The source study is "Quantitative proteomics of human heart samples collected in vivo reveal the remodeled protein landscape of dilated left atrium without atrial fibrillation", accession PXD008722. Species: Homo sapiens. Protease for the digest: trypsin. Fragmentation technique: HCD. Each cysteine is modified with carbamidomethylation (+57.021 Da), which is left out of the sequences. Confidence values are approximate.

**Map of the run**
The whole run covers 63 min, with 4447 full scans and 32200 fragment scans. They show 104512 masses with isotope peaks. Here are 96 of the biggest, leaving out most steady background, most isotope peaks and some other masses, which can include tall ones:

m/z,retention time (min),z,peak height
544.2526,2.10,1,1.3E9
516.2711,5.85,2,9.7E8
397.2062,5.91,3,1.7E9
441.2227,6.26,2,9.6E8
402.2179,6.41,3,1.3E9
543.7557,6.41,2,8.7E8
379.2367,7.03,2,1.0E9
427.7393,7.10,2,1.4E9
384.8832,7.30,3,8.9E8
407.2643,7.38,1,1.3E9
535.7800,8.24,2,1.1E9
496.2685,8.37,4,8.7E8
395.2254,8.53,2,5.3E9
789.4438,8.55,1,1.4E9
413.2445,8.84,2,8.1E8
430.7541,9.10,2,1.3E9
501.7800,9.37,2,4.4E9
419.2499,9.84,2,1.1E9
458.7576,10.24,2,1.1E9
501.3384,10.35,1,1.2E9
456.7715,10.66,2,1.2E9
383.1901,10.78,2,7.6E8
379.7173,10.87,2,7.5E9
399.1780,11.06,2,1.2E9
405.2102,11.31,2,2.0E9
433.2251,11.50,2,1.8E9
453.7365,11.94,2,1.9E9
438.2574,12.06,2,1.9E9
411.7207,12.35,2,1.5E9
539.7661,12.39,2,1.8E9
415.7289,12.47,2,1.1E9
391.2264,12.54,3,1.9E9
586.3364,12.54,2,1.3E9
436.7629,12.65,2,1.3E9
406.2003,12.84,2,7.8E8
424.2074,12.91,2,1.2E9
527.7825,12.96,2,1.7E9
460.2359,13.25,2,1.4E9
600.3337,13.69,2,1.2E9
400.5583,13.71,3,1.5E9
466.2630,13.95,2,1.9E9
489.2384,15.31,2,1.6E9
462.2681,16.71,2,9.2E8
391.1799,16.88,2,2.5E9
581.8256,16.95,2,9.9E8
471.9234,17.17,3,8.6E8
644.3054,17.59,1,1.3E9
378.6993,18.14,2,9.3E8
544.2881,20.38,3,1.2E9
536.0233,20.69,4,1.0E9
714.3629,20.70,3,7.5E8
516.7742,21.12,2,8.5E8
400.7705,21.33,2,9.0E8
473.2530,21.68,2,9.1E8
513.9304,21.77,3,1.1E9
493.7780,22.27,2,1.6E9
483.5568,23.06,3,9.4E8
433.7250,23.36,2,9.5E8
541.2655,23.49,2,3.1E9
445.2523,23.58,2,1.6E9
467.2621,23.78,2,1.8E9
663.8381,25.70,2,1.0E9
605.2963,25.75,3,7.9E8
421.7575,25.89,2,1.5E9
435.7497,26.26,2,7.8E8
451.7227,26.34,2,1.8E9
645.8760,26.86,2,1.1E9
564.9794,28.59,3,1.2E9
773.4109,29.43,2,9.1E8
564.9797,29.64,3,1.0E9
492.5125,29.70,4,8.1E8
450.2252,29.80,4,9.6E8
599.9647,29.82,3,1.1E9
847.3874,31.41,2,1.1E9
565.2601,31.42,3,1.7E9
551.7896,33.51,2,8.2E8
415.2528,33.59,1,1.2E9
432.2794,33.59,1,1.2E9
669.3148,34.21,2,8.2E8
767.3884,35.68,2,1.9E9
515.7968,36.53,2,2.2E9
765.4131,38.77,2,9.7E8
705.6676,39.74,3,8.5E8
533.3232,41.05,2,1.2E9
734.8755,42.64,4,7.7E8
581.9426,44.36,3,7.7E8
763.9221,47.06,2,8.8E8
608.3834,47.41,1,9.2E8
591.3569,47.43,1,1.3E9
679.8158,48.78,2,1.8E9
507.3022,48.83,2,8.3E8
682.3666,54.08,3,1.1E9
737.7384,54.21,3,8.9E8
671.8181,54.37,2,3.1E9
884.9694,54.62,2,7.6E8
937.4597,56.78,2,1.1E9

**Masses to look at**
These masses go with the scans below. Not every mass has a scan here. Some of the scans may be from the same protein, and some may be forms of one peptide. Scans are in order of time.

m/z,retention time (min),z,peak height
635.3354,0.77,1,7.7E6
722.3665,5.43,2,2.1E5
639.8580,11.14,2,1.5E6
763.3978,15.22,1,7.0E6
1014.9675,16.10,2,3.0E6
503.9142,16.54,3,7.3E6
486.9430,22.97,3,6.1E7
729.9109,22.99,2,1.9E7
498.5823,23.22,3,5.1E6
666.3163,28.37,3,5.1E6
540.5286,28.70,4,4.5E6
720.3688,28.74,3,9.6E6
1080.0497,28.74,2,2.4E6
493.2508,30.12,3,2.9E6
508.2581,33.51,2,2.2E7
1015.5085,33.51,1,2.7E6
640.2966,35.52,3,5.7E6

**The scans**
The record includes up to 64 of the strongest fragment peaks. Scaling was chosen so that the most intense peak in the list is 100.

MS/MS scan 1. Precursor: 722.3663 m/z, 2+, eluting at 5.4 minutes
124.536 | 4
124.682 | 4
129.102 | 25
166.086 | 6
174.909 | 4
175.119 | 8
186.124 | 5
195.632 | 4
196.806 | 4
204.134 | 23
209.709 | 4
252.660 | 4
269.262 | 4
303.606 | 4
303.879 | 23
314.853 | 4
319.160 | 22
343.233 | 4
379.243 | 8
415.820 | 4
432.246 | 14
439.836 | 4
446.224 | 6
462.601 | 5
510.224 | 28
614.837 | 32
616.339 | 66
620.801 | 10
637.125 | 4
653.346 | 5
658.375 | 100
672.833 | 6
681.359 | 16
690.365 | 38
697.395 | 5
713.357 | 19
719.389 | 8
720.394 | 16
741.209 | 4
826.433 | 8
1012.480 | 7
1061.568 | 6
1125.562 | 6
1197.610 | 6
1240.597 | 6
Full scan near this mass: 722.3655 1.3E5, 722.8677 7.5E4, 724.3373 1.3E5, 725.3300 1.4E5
Candidate: VM[Oxidation]DQKEHKLN[Deamidated]GK, probability 0.99
Fragment annotation:
y1-H2O	129.102
y2-H2O	186.124
y2	204.134
y3	319.160
int HKL	379.243
y4	432.246
b10^2	620.801
y11^2	672.833
precursor-CH4SO^2	690.365
y6	697.395
precursor-H2O^2	713.357
y7	826.433
b8	1012.480
b9-CH4SO	1061.568
b9	1125.562
y10	1197.610
b10	1240.597

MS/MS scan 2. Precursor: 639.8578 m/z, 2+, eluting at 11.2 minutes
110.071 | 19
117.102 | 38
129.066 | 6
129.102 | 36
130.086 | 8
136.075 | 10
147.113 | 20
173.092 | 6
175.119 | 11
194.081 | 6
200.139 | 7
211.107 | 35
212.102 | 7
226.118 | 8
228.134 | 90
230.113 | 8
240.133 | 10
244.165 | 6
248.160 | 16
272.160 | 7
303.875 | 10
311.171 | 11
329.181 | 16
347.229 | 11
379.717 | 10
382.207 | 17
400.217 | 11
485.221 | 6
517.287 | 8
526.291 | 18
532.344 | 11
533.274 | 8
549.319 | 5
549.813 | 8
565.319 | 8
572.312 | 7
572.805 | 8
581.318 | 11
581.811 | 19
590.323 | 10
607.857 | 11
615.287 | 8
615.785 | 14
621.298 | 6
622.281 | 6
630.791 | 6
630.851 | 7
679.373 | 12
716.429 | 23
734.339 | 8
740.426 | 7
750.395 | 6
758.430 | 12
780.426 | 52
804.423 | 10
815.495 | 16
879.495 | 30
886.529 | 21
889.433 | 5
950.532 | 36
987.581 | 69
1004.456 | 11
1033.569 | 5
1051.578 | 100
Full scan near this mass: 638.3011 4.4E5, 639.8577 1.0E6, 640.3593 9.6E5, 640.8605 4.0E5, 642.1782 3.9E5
Candidate: VQTAVTM[Oxidation]GKVTK, probability 0.75 or VQTAVTM[Oxidation]KGVTK, probability 0.20
Fragment annotation, taking the likeliest candidate:
y1-H2O	129.102
y1-NH3	130.086
y1	147.113
int TA	173.092
a2	200.139
b2-NH3	211.107
int QT-H2O	212.102
b2	228.134
int QT	230.113
y2	248.160
int TAV	272.160
b3-H2O	311.171
b3	329.181
y3	347.229
b4-H2O	382.207
b4	400.217
y10-H2O^2	517.287
y10^2	526.291
y5	532.344
y11-H2O^2	581.318
y11-NH3^2	581.811
y11^2	590.323
precursor-CH4SO^2	607.857
precursor-H2O^2	630.851
y6	679.373
y7-CH4SO	716.429
y7	780.426
y8-CH4SO	815.495
y8	879.495
y9-CH4SO	886.529
y9	950.532
y10-CH4SO	987.581
y10-H2O	1033.569
y10	1051.578

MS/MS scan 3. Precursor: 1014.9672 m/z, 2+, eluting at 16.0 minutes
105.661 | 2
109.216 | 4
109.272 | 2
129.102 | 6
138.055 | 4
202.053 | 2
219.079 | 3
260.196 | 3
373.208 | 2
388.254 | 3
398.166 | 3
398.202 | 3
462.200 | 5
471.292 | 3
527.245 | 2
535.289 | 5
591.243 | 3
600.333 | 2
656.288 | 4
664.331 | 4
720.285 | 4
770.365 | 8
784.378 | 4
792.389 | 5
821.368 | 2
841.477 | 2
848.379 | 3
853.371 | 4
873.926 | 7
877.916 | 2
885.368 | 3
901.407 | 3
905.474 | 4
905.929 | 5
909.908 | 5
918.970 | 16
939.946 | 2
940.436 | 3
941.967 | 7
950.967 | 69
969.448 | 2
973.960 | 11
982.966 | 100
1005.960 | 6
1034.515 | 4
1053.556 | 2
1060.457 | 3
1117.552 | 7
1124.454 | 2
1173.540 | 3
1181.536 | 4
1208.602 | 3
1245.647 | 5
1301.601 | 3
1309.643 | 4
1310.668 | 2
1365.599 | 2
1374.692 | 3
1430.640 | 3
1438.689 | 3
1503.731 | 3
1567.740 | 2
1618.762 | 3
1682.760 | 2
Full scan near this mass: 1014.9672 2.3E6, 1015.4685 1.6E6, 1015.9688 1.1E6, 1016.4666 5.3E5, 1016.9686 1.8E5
Candidate: AM[Oxidation]KDEEKMELQEM[Dioxidation]QLK, probability 0.15 or AM[Oxidation]KDEEKM[Dioxidation]ELQEMQLK, probability 0.10 or AM[Oxidation]KDEEKM[Dioxidation]EIQEMQLK, probability 0.10
Fragment annotation, taking the likeliest candidate:
y1-H2O	129.102
b2	219.079
y2	260.196
y3	388.254
b4-CH4SO	398.202
b4	462.200
b5-CH4SO	527.245
b5	591.243
b6-CH4SO	656.288
b6	720.285
b7-CH4SO	784.378
b7	848.379
b14^2	885.368
y14^2	905.929
precursor-CH4SO^2	982.966
precursor-H2O^2	1005.960
y10	1309.643
y11	1438.689
y12	1567.740
y13	1682.760

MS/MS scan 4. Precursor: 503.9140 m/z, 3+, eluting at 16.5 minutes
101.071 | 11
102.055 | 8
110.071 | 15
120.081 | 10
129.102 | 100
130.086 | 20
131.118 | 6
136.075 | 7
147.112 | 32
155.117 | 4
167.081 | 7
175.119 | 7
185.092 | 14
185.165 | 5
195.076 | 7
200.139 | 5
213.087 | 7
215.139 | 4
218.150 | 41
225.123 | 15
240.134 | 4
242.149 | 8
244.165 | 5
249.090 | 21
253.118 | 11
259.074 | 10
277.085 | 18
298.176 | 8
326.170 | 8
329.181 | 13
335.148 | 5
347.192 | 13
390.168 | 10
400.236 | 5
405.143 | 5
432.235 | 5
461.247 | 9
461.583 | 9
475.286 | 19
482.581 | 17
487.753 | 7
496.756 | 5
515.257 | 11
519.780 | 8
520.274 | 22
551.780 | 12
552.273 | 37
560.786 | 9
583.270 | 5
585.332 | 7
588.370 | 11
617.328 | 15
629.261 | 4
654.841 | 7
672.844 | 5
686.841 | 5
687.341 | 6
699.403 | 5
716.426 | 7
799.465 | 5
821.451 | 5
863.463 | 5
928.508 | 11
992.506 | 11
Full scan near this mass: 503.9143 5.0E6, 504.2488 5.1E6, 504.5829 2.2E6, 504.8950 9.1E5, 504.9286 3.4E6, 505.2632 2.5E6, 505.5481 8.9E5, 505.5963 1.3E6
Candidate: M[Oxidation]ELQEM[Oxidation]QLKEAK, probability 0.50 or M[Oxidation]EIQEM[Oxidation]QLKEAK, probability 0.50
Fragment annotation, taking the likeliest candidate:
imm Q	101.071
imm E	102.055
y1-H2O	129.102
y1-NH3	130.086
y1	147.112
y2-H2O	200.139
b2-CH4SO	213.087
y2	218.150
int LQ	242.149
a2	249.090
b2-H2O	259.074
b2	277.085
b3-CH4SO	326.170
y3-H2O	329.181
y3	347.192
b3	390.168
y7-CH4SO^2	400.236
int QEM[Oxidation]	405.143
y7^2	432.235
y4	475.286
precursor-CH4SO^3	482.581
y8-H2O^2	487.753
y8^2	496.756
y9-H2O^2	551.780
y9-NH3^2	552.273
y9^2	560.786
b5-CH4SO	583.270
y10-CH4SO^2	585.332
y5	588.370
y10^2	617.328
b5-H2O	629.261
y11-H2O^2	672.844
y6-NH3	699.403
y6	716.426
y7-CH4SO	799.465
y7	863.463
y8-CH4SO	928.508
y8	992.506

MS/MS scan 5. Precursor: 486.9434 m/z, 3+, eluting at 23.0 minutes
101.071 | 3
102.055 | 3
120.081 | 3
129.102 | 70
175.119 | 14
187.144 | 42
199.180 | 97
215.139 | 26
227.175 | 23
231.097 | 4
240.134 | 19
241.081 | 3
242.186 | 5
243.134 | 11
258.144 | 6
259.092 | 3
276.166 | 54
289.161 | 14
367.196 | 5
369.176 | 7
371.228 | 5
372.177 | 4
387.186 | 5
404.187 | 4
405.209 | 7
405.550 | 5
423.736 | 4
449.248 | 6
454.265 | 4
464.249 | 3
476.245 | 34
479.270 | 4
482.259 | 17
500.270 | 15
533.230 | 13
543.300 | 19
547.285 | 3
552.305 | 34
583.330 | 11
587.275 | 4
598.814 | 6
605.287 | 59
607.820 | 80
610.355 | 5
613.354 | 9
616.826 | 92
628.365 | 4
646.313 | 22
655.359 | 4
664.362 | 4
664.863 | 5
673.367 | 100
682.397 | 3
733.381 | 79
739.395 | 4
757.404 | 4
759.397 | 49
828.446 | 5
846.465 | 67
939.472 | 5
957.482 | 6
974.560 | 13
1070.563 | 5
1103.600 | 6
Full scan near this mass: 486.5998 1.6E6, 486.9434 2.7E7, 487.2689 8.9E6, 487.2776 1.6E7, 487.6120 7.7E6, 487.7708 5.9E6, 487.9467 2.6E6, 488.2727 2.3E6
Candidate: LLEEKLKEAETR, probability 0.99
Fragment annotation:
imm E	102.055
y1	175.119
a2	199.180
int LE-CO	215.139
b2	227.175
int ET	231.097
int EK-H2O	240.134
int EE-H2O	241.081
int KL	242.186
int LE	243.134
int EK	258.144
int EE	259.092
y2	276.166
y6^2	367.196
int EEK-H2O	369.176
int EKL	371.228
int LEE	372.177
int EEK	387.186
y3	405.209
y7^2	423.736
y11^3	449.248
y4	476.245
y8-NH3^2	479.270
int LEEK	500.270
y9-H2O^2	543.300
y9^2	552.305
b10-H2O^2	583.330
y5-H2O	587.275
y5	605.287
y10-H2O^2	607.820
b5	613.354
y10^2	616.826
y11-H2O^2	664.362
y11-H2O^2 isotope	664.863
y11^2	673.367
y6	733.381
y7	846.465
y8	974.560
y9	1103.600

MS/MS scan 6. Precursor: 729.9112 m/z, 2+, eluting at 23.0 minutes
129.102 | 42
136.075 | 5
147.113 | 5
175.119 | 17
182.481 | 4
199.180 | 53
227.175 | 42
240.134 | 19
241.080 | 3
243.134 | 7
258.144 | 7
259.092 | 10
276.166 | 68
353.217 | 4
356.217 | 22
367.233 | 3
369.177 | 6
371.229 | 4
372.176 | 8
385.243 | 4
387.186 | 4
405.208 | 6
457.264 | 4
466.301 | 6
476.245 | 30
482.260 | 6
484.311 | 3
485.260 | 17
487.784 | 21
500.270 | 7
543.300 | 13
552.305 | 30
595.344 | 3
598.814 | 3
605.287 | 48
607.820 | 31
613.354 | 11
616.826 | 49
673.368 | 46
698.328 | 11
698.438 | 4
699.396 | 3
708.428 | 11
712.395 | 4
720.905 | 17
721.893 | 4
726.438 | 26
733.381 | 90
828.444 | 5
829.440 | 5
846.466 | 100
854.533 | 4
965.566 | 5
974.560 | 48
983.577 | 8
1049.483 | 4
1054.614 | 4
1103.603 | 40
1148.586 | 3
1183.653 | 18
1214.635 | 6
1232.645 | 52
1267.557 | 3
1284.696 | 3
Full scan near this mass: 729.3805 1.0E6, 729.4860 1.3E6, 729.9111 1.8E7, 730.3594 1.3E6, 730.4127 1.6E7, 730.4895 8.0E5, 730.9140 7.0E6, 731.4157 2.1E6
Same neutral mass as scan 5, in a different charge state and at about the same time. Shared peaks include that scan's y5, y6, y7, y8, y9, y9^2, y10^2 and y11^2.
Candidate: LLEEKLKEAETR, probability 0.99
Fragment annotation:
y1	175.119
a2	199.180
b2	227.175
int EK-H2O	240.134
int EE-H2O	241.080
int LE	243.134
int EK	258.144
int EE	259.092
y2	276.166
int EKL-H2O	353.217
b3	356.217
int EEK-H2O	369.177
int EKL	371.229
int LEE	372.176
int EEK	387.186
y3	405.208
a4	457.264
y4	476.245
b4	485.260
y8^2	487.784
int LEEK	500.270
y9-H2O^2	543.300
y9^2	552.305
b5-H2O	595.344
y5	605.287
y10-H2O^2	607.820
b5	613.354
y10^2	616.826
y11^2	673.368
b6-H2O	708.428
precursor-H2O^2	720.905
b6	726.438
y6	733.381
y7-NH3	829.440
y7	846.466
b7	854.533
b8-H2O	965.566
y8	974.560
b8	983.577
b9	1054.614
y9	1103.603
b10	1183.653
y10-H2O	1214.635
y10	1232.645
b11	1284.696

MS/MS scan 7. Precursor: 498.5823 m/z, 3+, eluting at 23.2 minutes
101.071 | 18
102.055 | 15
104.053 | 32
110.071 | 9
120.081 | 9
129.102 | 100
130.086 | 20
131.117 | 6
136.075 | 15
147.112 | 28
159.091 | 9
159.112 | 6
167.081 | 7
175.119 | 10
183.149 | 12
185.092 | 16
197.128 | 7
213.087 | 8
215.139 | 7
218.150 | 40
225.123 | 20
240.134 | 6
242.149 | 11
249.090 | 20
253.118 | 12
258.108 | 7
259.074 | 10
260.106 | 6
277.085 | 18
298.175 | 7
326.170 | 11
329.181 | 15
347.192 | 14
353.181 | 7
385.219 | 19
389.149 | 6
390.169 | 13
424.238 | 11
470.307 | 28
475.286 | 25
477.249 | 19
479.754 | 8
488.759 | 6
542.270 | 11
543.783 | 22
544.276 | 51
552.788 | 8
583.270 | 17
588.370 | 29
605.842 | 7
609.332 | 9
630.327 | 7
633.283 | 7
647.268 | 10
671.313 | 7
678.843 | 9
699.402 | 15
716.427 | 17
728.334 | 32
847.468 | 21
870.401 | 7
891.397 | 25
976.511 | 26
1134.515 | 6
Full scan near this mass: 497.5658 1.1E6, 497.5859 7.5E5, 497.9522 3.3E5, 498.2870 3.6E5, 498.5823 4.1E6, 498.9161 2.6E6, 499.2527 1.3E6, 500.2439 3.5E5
Candidate: M[Oxidation]ELQEMQLKEAK, probability 0.50 or M[Oxidation]EIQEMQLKEAK, probability 0.50
Fragment annotation, taking the likeliest candidate:
imm Q	101.071
imm E	102.055
imm M	104.053
y1-H2O	129.102
y1-NH3	130.086
y1	147.112
b2-CH4SO	213.087
y2	218.150
int LQ	242.149
a2	249.090
int QE	258.108
b2-H2O	259.074
int MQ	260.106
b2	277.085
b3-CH4SO	326.170
y3-H2O	329.181
y3	347.192
int QEM	389.149
b3	390.169
y7^2	424.238
y4	475.286
precursor-CH4SO^3	477.249
y8-H2O^2	479.754
y8^2	488.759
y9-H2O^2	543.783
y9-NH3^2	544.276
y9^2	552.788
b5-CH4SO	583.270
y5	588.370
y10^2	609.332
b5	647.268
y6-NH3	699.402
y6	716.427
y7	847.468
y8	976.511

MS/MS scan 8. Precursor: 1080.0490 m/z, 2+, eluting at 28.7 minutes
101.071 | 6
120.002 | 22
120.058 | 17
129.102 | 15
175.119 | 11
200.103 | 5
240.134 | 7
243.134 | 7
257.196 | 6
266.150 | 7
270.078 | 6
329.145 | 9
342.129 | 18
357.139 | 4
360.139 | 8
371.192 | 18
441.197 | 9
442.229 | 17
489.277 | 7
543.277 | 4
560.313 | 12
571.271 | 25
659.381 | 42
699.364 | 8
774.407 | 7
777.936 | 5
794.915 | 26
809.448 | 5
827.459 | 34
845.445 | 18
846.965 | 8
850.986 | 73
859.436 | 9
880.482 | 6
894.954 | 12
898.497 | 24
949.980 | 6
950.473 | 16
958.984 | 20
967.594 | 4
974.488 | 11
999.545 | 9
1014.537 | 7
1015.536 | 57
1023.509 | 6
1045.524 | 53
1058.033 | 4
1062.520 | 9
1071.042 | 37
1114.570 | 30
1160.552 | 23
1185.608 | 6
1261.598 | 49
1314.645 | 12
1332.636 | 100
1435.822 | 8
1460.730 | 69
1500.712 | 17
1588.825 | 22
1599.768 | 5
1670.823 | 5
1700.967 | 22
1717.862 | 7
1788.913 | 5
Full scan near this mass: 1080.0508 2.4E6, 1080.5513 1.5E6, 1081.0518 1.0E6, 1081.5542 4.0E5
Candidate: LEQAEKKATDAEADVASLNR, probability 0.99
Fragment annotation:
imm Q	101.071
y1	175.119
int QA	200.103
b2	243.134
int KK	257.196
int EQA	329.145
b3	371.192
b4	442.229
y4	489.277
a5	543.277
y5	560.313
b5	571.271
y6	659.381
b6	699.364
y7	774.407
y15^2	794.915
b7-H2O	809.448
b7	827.459
y8	845.445
y16^2	859.436
b8-H2O	880.482
y17^2	894.954
b8	898.497
y18-H2O^2	949.980
y18-NH3^2	950.473
y18^2	958.984
y9	974.488
b9	999.545
y19^2	1023.509
y10	1045.524
precursor-H2O^2	1071.042
b10	1114.570
y11	1160.552
b11	1185.608
y12	1261.598
b12	1314.645
y13	1332.636
y14	1460.730
b14	1500.712
y15	1588.825
b15	1599.768
b16	1670.823
y16	1717.862
y17	1788.913

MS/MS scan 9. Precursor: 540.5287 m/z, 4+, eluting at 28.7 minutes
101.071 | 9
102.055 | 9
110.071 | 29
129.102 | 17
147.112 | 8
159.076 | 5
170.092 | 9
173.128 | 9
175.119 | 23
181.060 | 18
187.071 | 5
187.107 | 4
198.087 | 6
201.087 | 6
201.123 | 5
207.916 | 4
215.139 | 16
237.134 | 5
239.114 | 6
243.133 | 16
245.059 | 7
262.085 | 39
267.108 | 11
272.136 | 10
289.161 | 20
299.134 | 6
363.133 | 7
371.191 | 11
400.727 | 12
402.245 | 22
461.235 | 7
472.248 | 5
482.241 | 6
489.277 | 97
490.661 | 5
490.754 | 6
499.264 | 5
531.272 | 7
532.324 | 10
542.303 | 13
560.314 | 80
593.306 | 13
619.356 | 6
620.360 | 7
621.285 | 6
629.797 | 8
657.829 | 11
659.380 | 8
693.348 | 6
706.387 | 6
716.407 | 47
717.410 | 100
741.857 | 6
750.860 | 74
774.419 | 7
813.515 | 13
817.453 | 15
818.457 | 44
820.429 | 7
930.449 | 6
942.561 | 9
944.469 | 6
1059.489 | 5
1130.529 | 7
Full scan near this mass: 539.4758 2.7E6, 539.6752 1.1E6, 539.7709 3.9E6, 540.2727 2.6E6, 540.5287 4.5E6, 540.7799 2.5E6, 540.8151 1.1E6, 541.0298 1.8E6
The same neutral mass as scan 8, at another charge and at about the same time. Recurring here: that scan's b2, b3, y1, y4, y5 and y6.
Candidate: LEQAEKKATDAEADVASLNR, probability 0.99
Fragment annotation:
imm Q	101.071
imm E	102.055
int AS	159.076
int SL-CO	173.128
y1	175.119
int DA	187.071
int AE	201.087
int SL	201.123
a2	215.139
b2	243.133
y2-NH3	272.136
y2	289.161
b3	371.191
y3	402.245
y4-NH3	472.248
y4	489.277
y5-H2O	542.303
y5	560.314
b11^2	593.306
b12^2	657.829
y6	659.380
b13^2	693.348
b14-H2O^2	741.857
b14^2	750.860
Probable co-eluting peptide: NM[Oxidation]TPSPFLR/2 at m/z 539.77, with b2 262.085, b3 363.133, y4 532.324, y5 619.356, y6 716.407, y7 817.453

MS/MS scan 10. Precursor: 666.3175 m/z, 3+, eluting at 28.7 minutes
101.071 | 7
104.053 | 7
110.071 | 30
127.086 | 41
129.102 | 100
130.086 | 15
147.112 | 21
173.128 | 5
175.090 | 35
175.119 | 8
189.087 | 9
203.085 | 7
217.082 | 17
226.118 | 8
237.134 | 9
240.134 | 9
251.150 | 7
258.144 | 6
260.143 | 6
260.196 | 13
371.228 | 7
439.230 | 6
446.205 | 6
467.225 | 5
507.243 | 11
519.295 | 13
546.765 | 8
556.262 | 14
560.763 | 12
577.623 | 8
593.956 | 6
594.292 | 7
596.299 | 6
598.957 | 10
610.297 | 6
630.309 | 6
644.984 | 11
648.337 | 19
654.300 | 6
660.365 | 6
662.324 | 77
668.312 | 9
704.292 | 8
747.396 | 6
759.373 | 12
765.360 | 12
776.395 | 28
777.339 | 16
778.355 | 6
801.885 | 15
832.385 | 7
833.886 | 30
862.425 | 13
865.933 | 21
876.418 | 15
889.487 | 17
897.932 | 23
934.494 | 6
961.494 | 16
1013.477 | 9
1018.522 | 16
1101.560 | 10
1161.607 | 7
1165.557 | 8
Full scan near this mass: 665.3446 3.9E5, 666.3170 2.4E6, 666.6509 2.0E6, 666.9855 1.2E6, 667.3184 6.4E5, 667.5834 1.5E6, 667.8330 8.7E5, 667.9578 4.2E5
Candidate: AMKDEEKM[Oxidation]ELQEMQLK, probability 0.50 or AMKDEEKM[Oxidation]EIQEMQLK, probability 0.50
Fragment annotation, taking the likeliest candidate:
imm Q	101.071
imm M	104.053
y1-H2O	129.102
y1-NH3	130.086
y1	147.112
a2	175.090
b2	203.085
y2	260.196
y3-NH3	371.228
b4	446.205
y4	519.295
y13^3	556.262
y14^3	598.957
precursor-CH4SO^3	644.984
y5	648.337
b6	704.292
y6-NH3	759.373
y6	776.395
y13-CH4SO^2	801.885
b7	832.385
y13^2	833.886
y14-CH4SO^2	865.933
y7	889.487
y14^2	897.932
y8	1018.522
y9-CH4SO	1101.560
y9	1165.557
Probable co-eluting peptide: VASIVDSVQASQK/2 at m/z 666.36, with b3 258.144, y6 660.365, y7 747.396, y8 862.425, y9 961.494, y11 1161.607

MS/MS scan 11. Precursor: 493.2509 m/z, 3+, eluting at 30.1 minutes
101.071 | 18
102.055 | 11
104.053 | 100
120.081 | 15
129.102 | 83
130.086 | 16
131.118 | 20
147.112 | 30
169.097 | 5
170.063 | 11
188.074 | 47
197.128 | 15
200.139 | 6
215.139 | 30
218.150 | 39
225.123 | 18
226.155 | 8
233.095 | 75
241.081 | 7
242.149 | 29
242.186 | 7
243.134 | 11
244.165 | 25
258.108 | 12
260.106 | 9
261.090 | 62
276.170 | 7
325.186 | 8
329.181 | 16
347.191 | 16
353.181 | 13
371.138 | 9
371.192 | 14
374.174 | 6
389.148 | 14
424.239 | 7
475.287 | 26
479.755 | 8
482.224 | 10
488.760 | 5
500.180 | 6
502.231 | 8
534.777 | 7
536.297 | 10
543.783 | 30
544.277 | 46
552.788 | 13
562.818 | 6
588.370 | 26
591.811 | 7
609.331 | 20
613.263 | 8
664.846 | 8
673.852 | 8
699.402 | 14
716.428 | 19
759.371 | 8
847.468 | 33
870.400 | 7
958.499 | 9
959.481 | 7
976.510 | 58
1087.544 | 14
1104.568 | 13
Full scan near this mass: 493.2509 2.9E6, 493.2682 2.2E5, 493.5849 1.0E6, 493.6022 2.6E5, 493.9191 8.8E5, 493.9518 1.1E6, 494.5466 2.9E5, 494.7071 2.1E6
Candidate: MELQEMQLKEAK, probability 0.50 or MEIQEMQLKEAK, probability 0.50
Fragment annotation, taking the likeliest candidate:
imm Q	101.071
imm E	102.055
imm M	104.053
y1-H2O	129.102
y1-NH3	130.086
y1	147.112
y2-H2O	200.139
int EL-CO	215.139
y2	218.150
int EL-H2O	225.123
a2	233.095
int LQ	242.149
int LK	242.186
int EL	243.134
int QE	258.108
int MQ	260.106
b2	261.090
y3-H2O	329.181
y3	347.191
int ELQ-H2O	353.181
int QEM-H2O	371.138
int ELQ	371.192
b3	374.174
int QEM	389.148
y7^2	424.239
y4	475.287
y8-H2O^2	479.755
y8^2	488.760
b4	502.231
y9-H2O^2	543.783
y9-NH3^2	544.277
y9^2	552.788
y5	588.370
y10^2	609.331
b5-H2O	613.263
y11-H2O^2	664.846
y11^2	673.852
y6-NH3	699.402
y6	716.428
y7	847.468
y8-H2O	958.499
y8-NH3	959.481
y8	976.510
y9-NH3	1087.544
y9	1104.568

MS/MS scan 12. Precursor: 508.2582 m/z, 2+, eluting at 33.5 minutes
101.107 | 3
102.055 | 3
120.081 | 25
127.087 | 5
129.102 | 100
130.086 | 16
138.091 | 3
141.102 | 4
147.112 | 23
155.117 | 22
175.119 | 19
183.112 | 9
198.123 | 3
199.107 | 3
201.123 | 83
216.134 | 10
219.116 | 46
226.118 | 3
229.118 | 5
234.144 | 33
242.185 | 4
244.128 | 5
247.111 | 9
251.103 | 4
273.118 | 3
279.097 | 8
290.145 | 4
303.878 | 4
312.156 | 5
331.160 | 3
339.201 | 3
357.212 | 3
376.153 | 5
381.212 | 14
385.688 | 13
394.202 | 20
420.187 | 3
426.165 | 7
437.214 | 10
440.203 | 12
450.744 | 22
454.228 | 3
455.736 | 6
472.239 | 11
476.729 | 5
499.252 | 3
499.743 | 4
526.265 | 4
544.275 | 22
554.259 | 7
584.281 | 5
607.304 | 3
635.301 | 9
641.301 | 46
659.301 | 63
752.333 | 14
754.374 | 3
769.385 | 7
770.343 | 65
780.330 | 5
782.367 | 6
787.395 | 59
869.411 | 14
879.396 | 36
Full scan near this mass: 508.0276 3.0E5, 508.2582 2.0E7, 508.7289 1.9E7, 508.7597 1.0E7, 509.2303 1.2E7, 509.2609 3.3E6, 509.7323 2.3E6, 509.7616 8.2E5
Candidate: DLKDYFSK, probability 0.99
Fragment annotation:
imm K	101.107
imm F	120.081
y1-H2O	129.102
y1-NH3	130.086
y1	147.112
a2	201.123
y2-H2O	216.134
b2	229.118
y2	234.144
int LK	242.185
int KD	244.128
int DY-CO	251.103
int DY	279.097
b3-H2O	339.201
b3	357.212
y3	381.212
y6-NH3^2	385.688
y6^2	394.202
int DYF	426.165
y7^2	450.744
b4-H2O	454.228
b4	472.239
precursor-H2O^2	499.252
precursor-NH3^2	499.743
y4-H2O	526.265
y4	544.275
int KDYF	554.259
a5	607.304
b5	635.301
y5	659.301
a6	754.374
y6-H2O	769.385
b6	782.367
y6	787.395
Probable co-eluting peptide: M[Oxidation]VEGFFDR/2 at m/z 508.73, with y1 175.119, b2 247.111, y2 290.145, b3 376.153, y3 437.214, y4 584.281, y5 641.301, y6 770.343, y7 869.411

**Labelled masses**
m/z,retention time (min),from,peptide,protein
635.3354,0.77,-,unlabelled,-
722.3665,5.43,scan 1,VM[Oxidation]DQKEHKLN[Deamidated]GK,HNRNPD
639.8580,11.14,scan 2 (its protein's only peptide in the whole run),VQTAVTM[Oxidation]GKVTK (uncertain),"CHMP1B, if the peptide is right (rests on one peptide)"
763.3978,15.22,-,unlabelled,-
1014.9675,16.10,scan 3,AM[Oxidation]KDEEKMELQEM[Dioxidation]QLK (only a guess),"TPM2 (or a close relative), if the peptide is right"
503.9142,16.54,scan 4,M[Oxidation]ELQEM[Oxidation]QLKEAK (I or L uncertain),TPM2 (or a close relative)
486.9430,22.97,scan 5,LLEEKLKEAETR,TPM2
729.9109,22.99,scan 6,LLEEKLKEAETR,TPM2
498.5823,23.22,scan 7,M[Oxidation]ELQEMQLKEAK (I or L uncertain),TPM2 (or a close relative)
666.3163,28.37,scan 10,AMKDEEKM[Oxidation]ELQEMQLK (I or L uncertain),TPM2 (or a close relative)
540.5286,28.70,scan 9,LEQAEKKATDAEADVASLNR,TPM2
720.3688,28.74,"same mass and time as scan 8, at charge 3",LEQAEKKATDAEADVASLNR,TPM2
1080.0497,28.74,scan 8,LEQAEKKATDAEADVASLNR,TPM2
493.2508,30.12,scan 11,MELQEMQLKEAK (I or L uncertain),TPM2 (or a close relative)
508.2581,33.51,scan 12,DLKDYFSK,HNRNPD
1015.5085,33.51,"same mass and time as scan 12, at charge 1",DLKDYFSK,HNRNPD
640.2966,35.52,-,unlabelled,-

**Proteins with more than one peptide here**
- Scans 1 and 12: 2 peptides of Heterogeneous nuclear ribonucleoprotein D0 (HNRNPD, Q14103). These scans cover residues 112-119 and 154-165 of its 355 residues.
- Scans 4, 5, 6, 7, 8, 9, 10 and 11: 4 peptides of Tropomyosin beta chain (TPM2, P07951). These scans cover residues 71-90, 134-152 and 227-238 of its 284 residues. 2 of the peptides could also come from a close relative. Scan 3 may belong here too.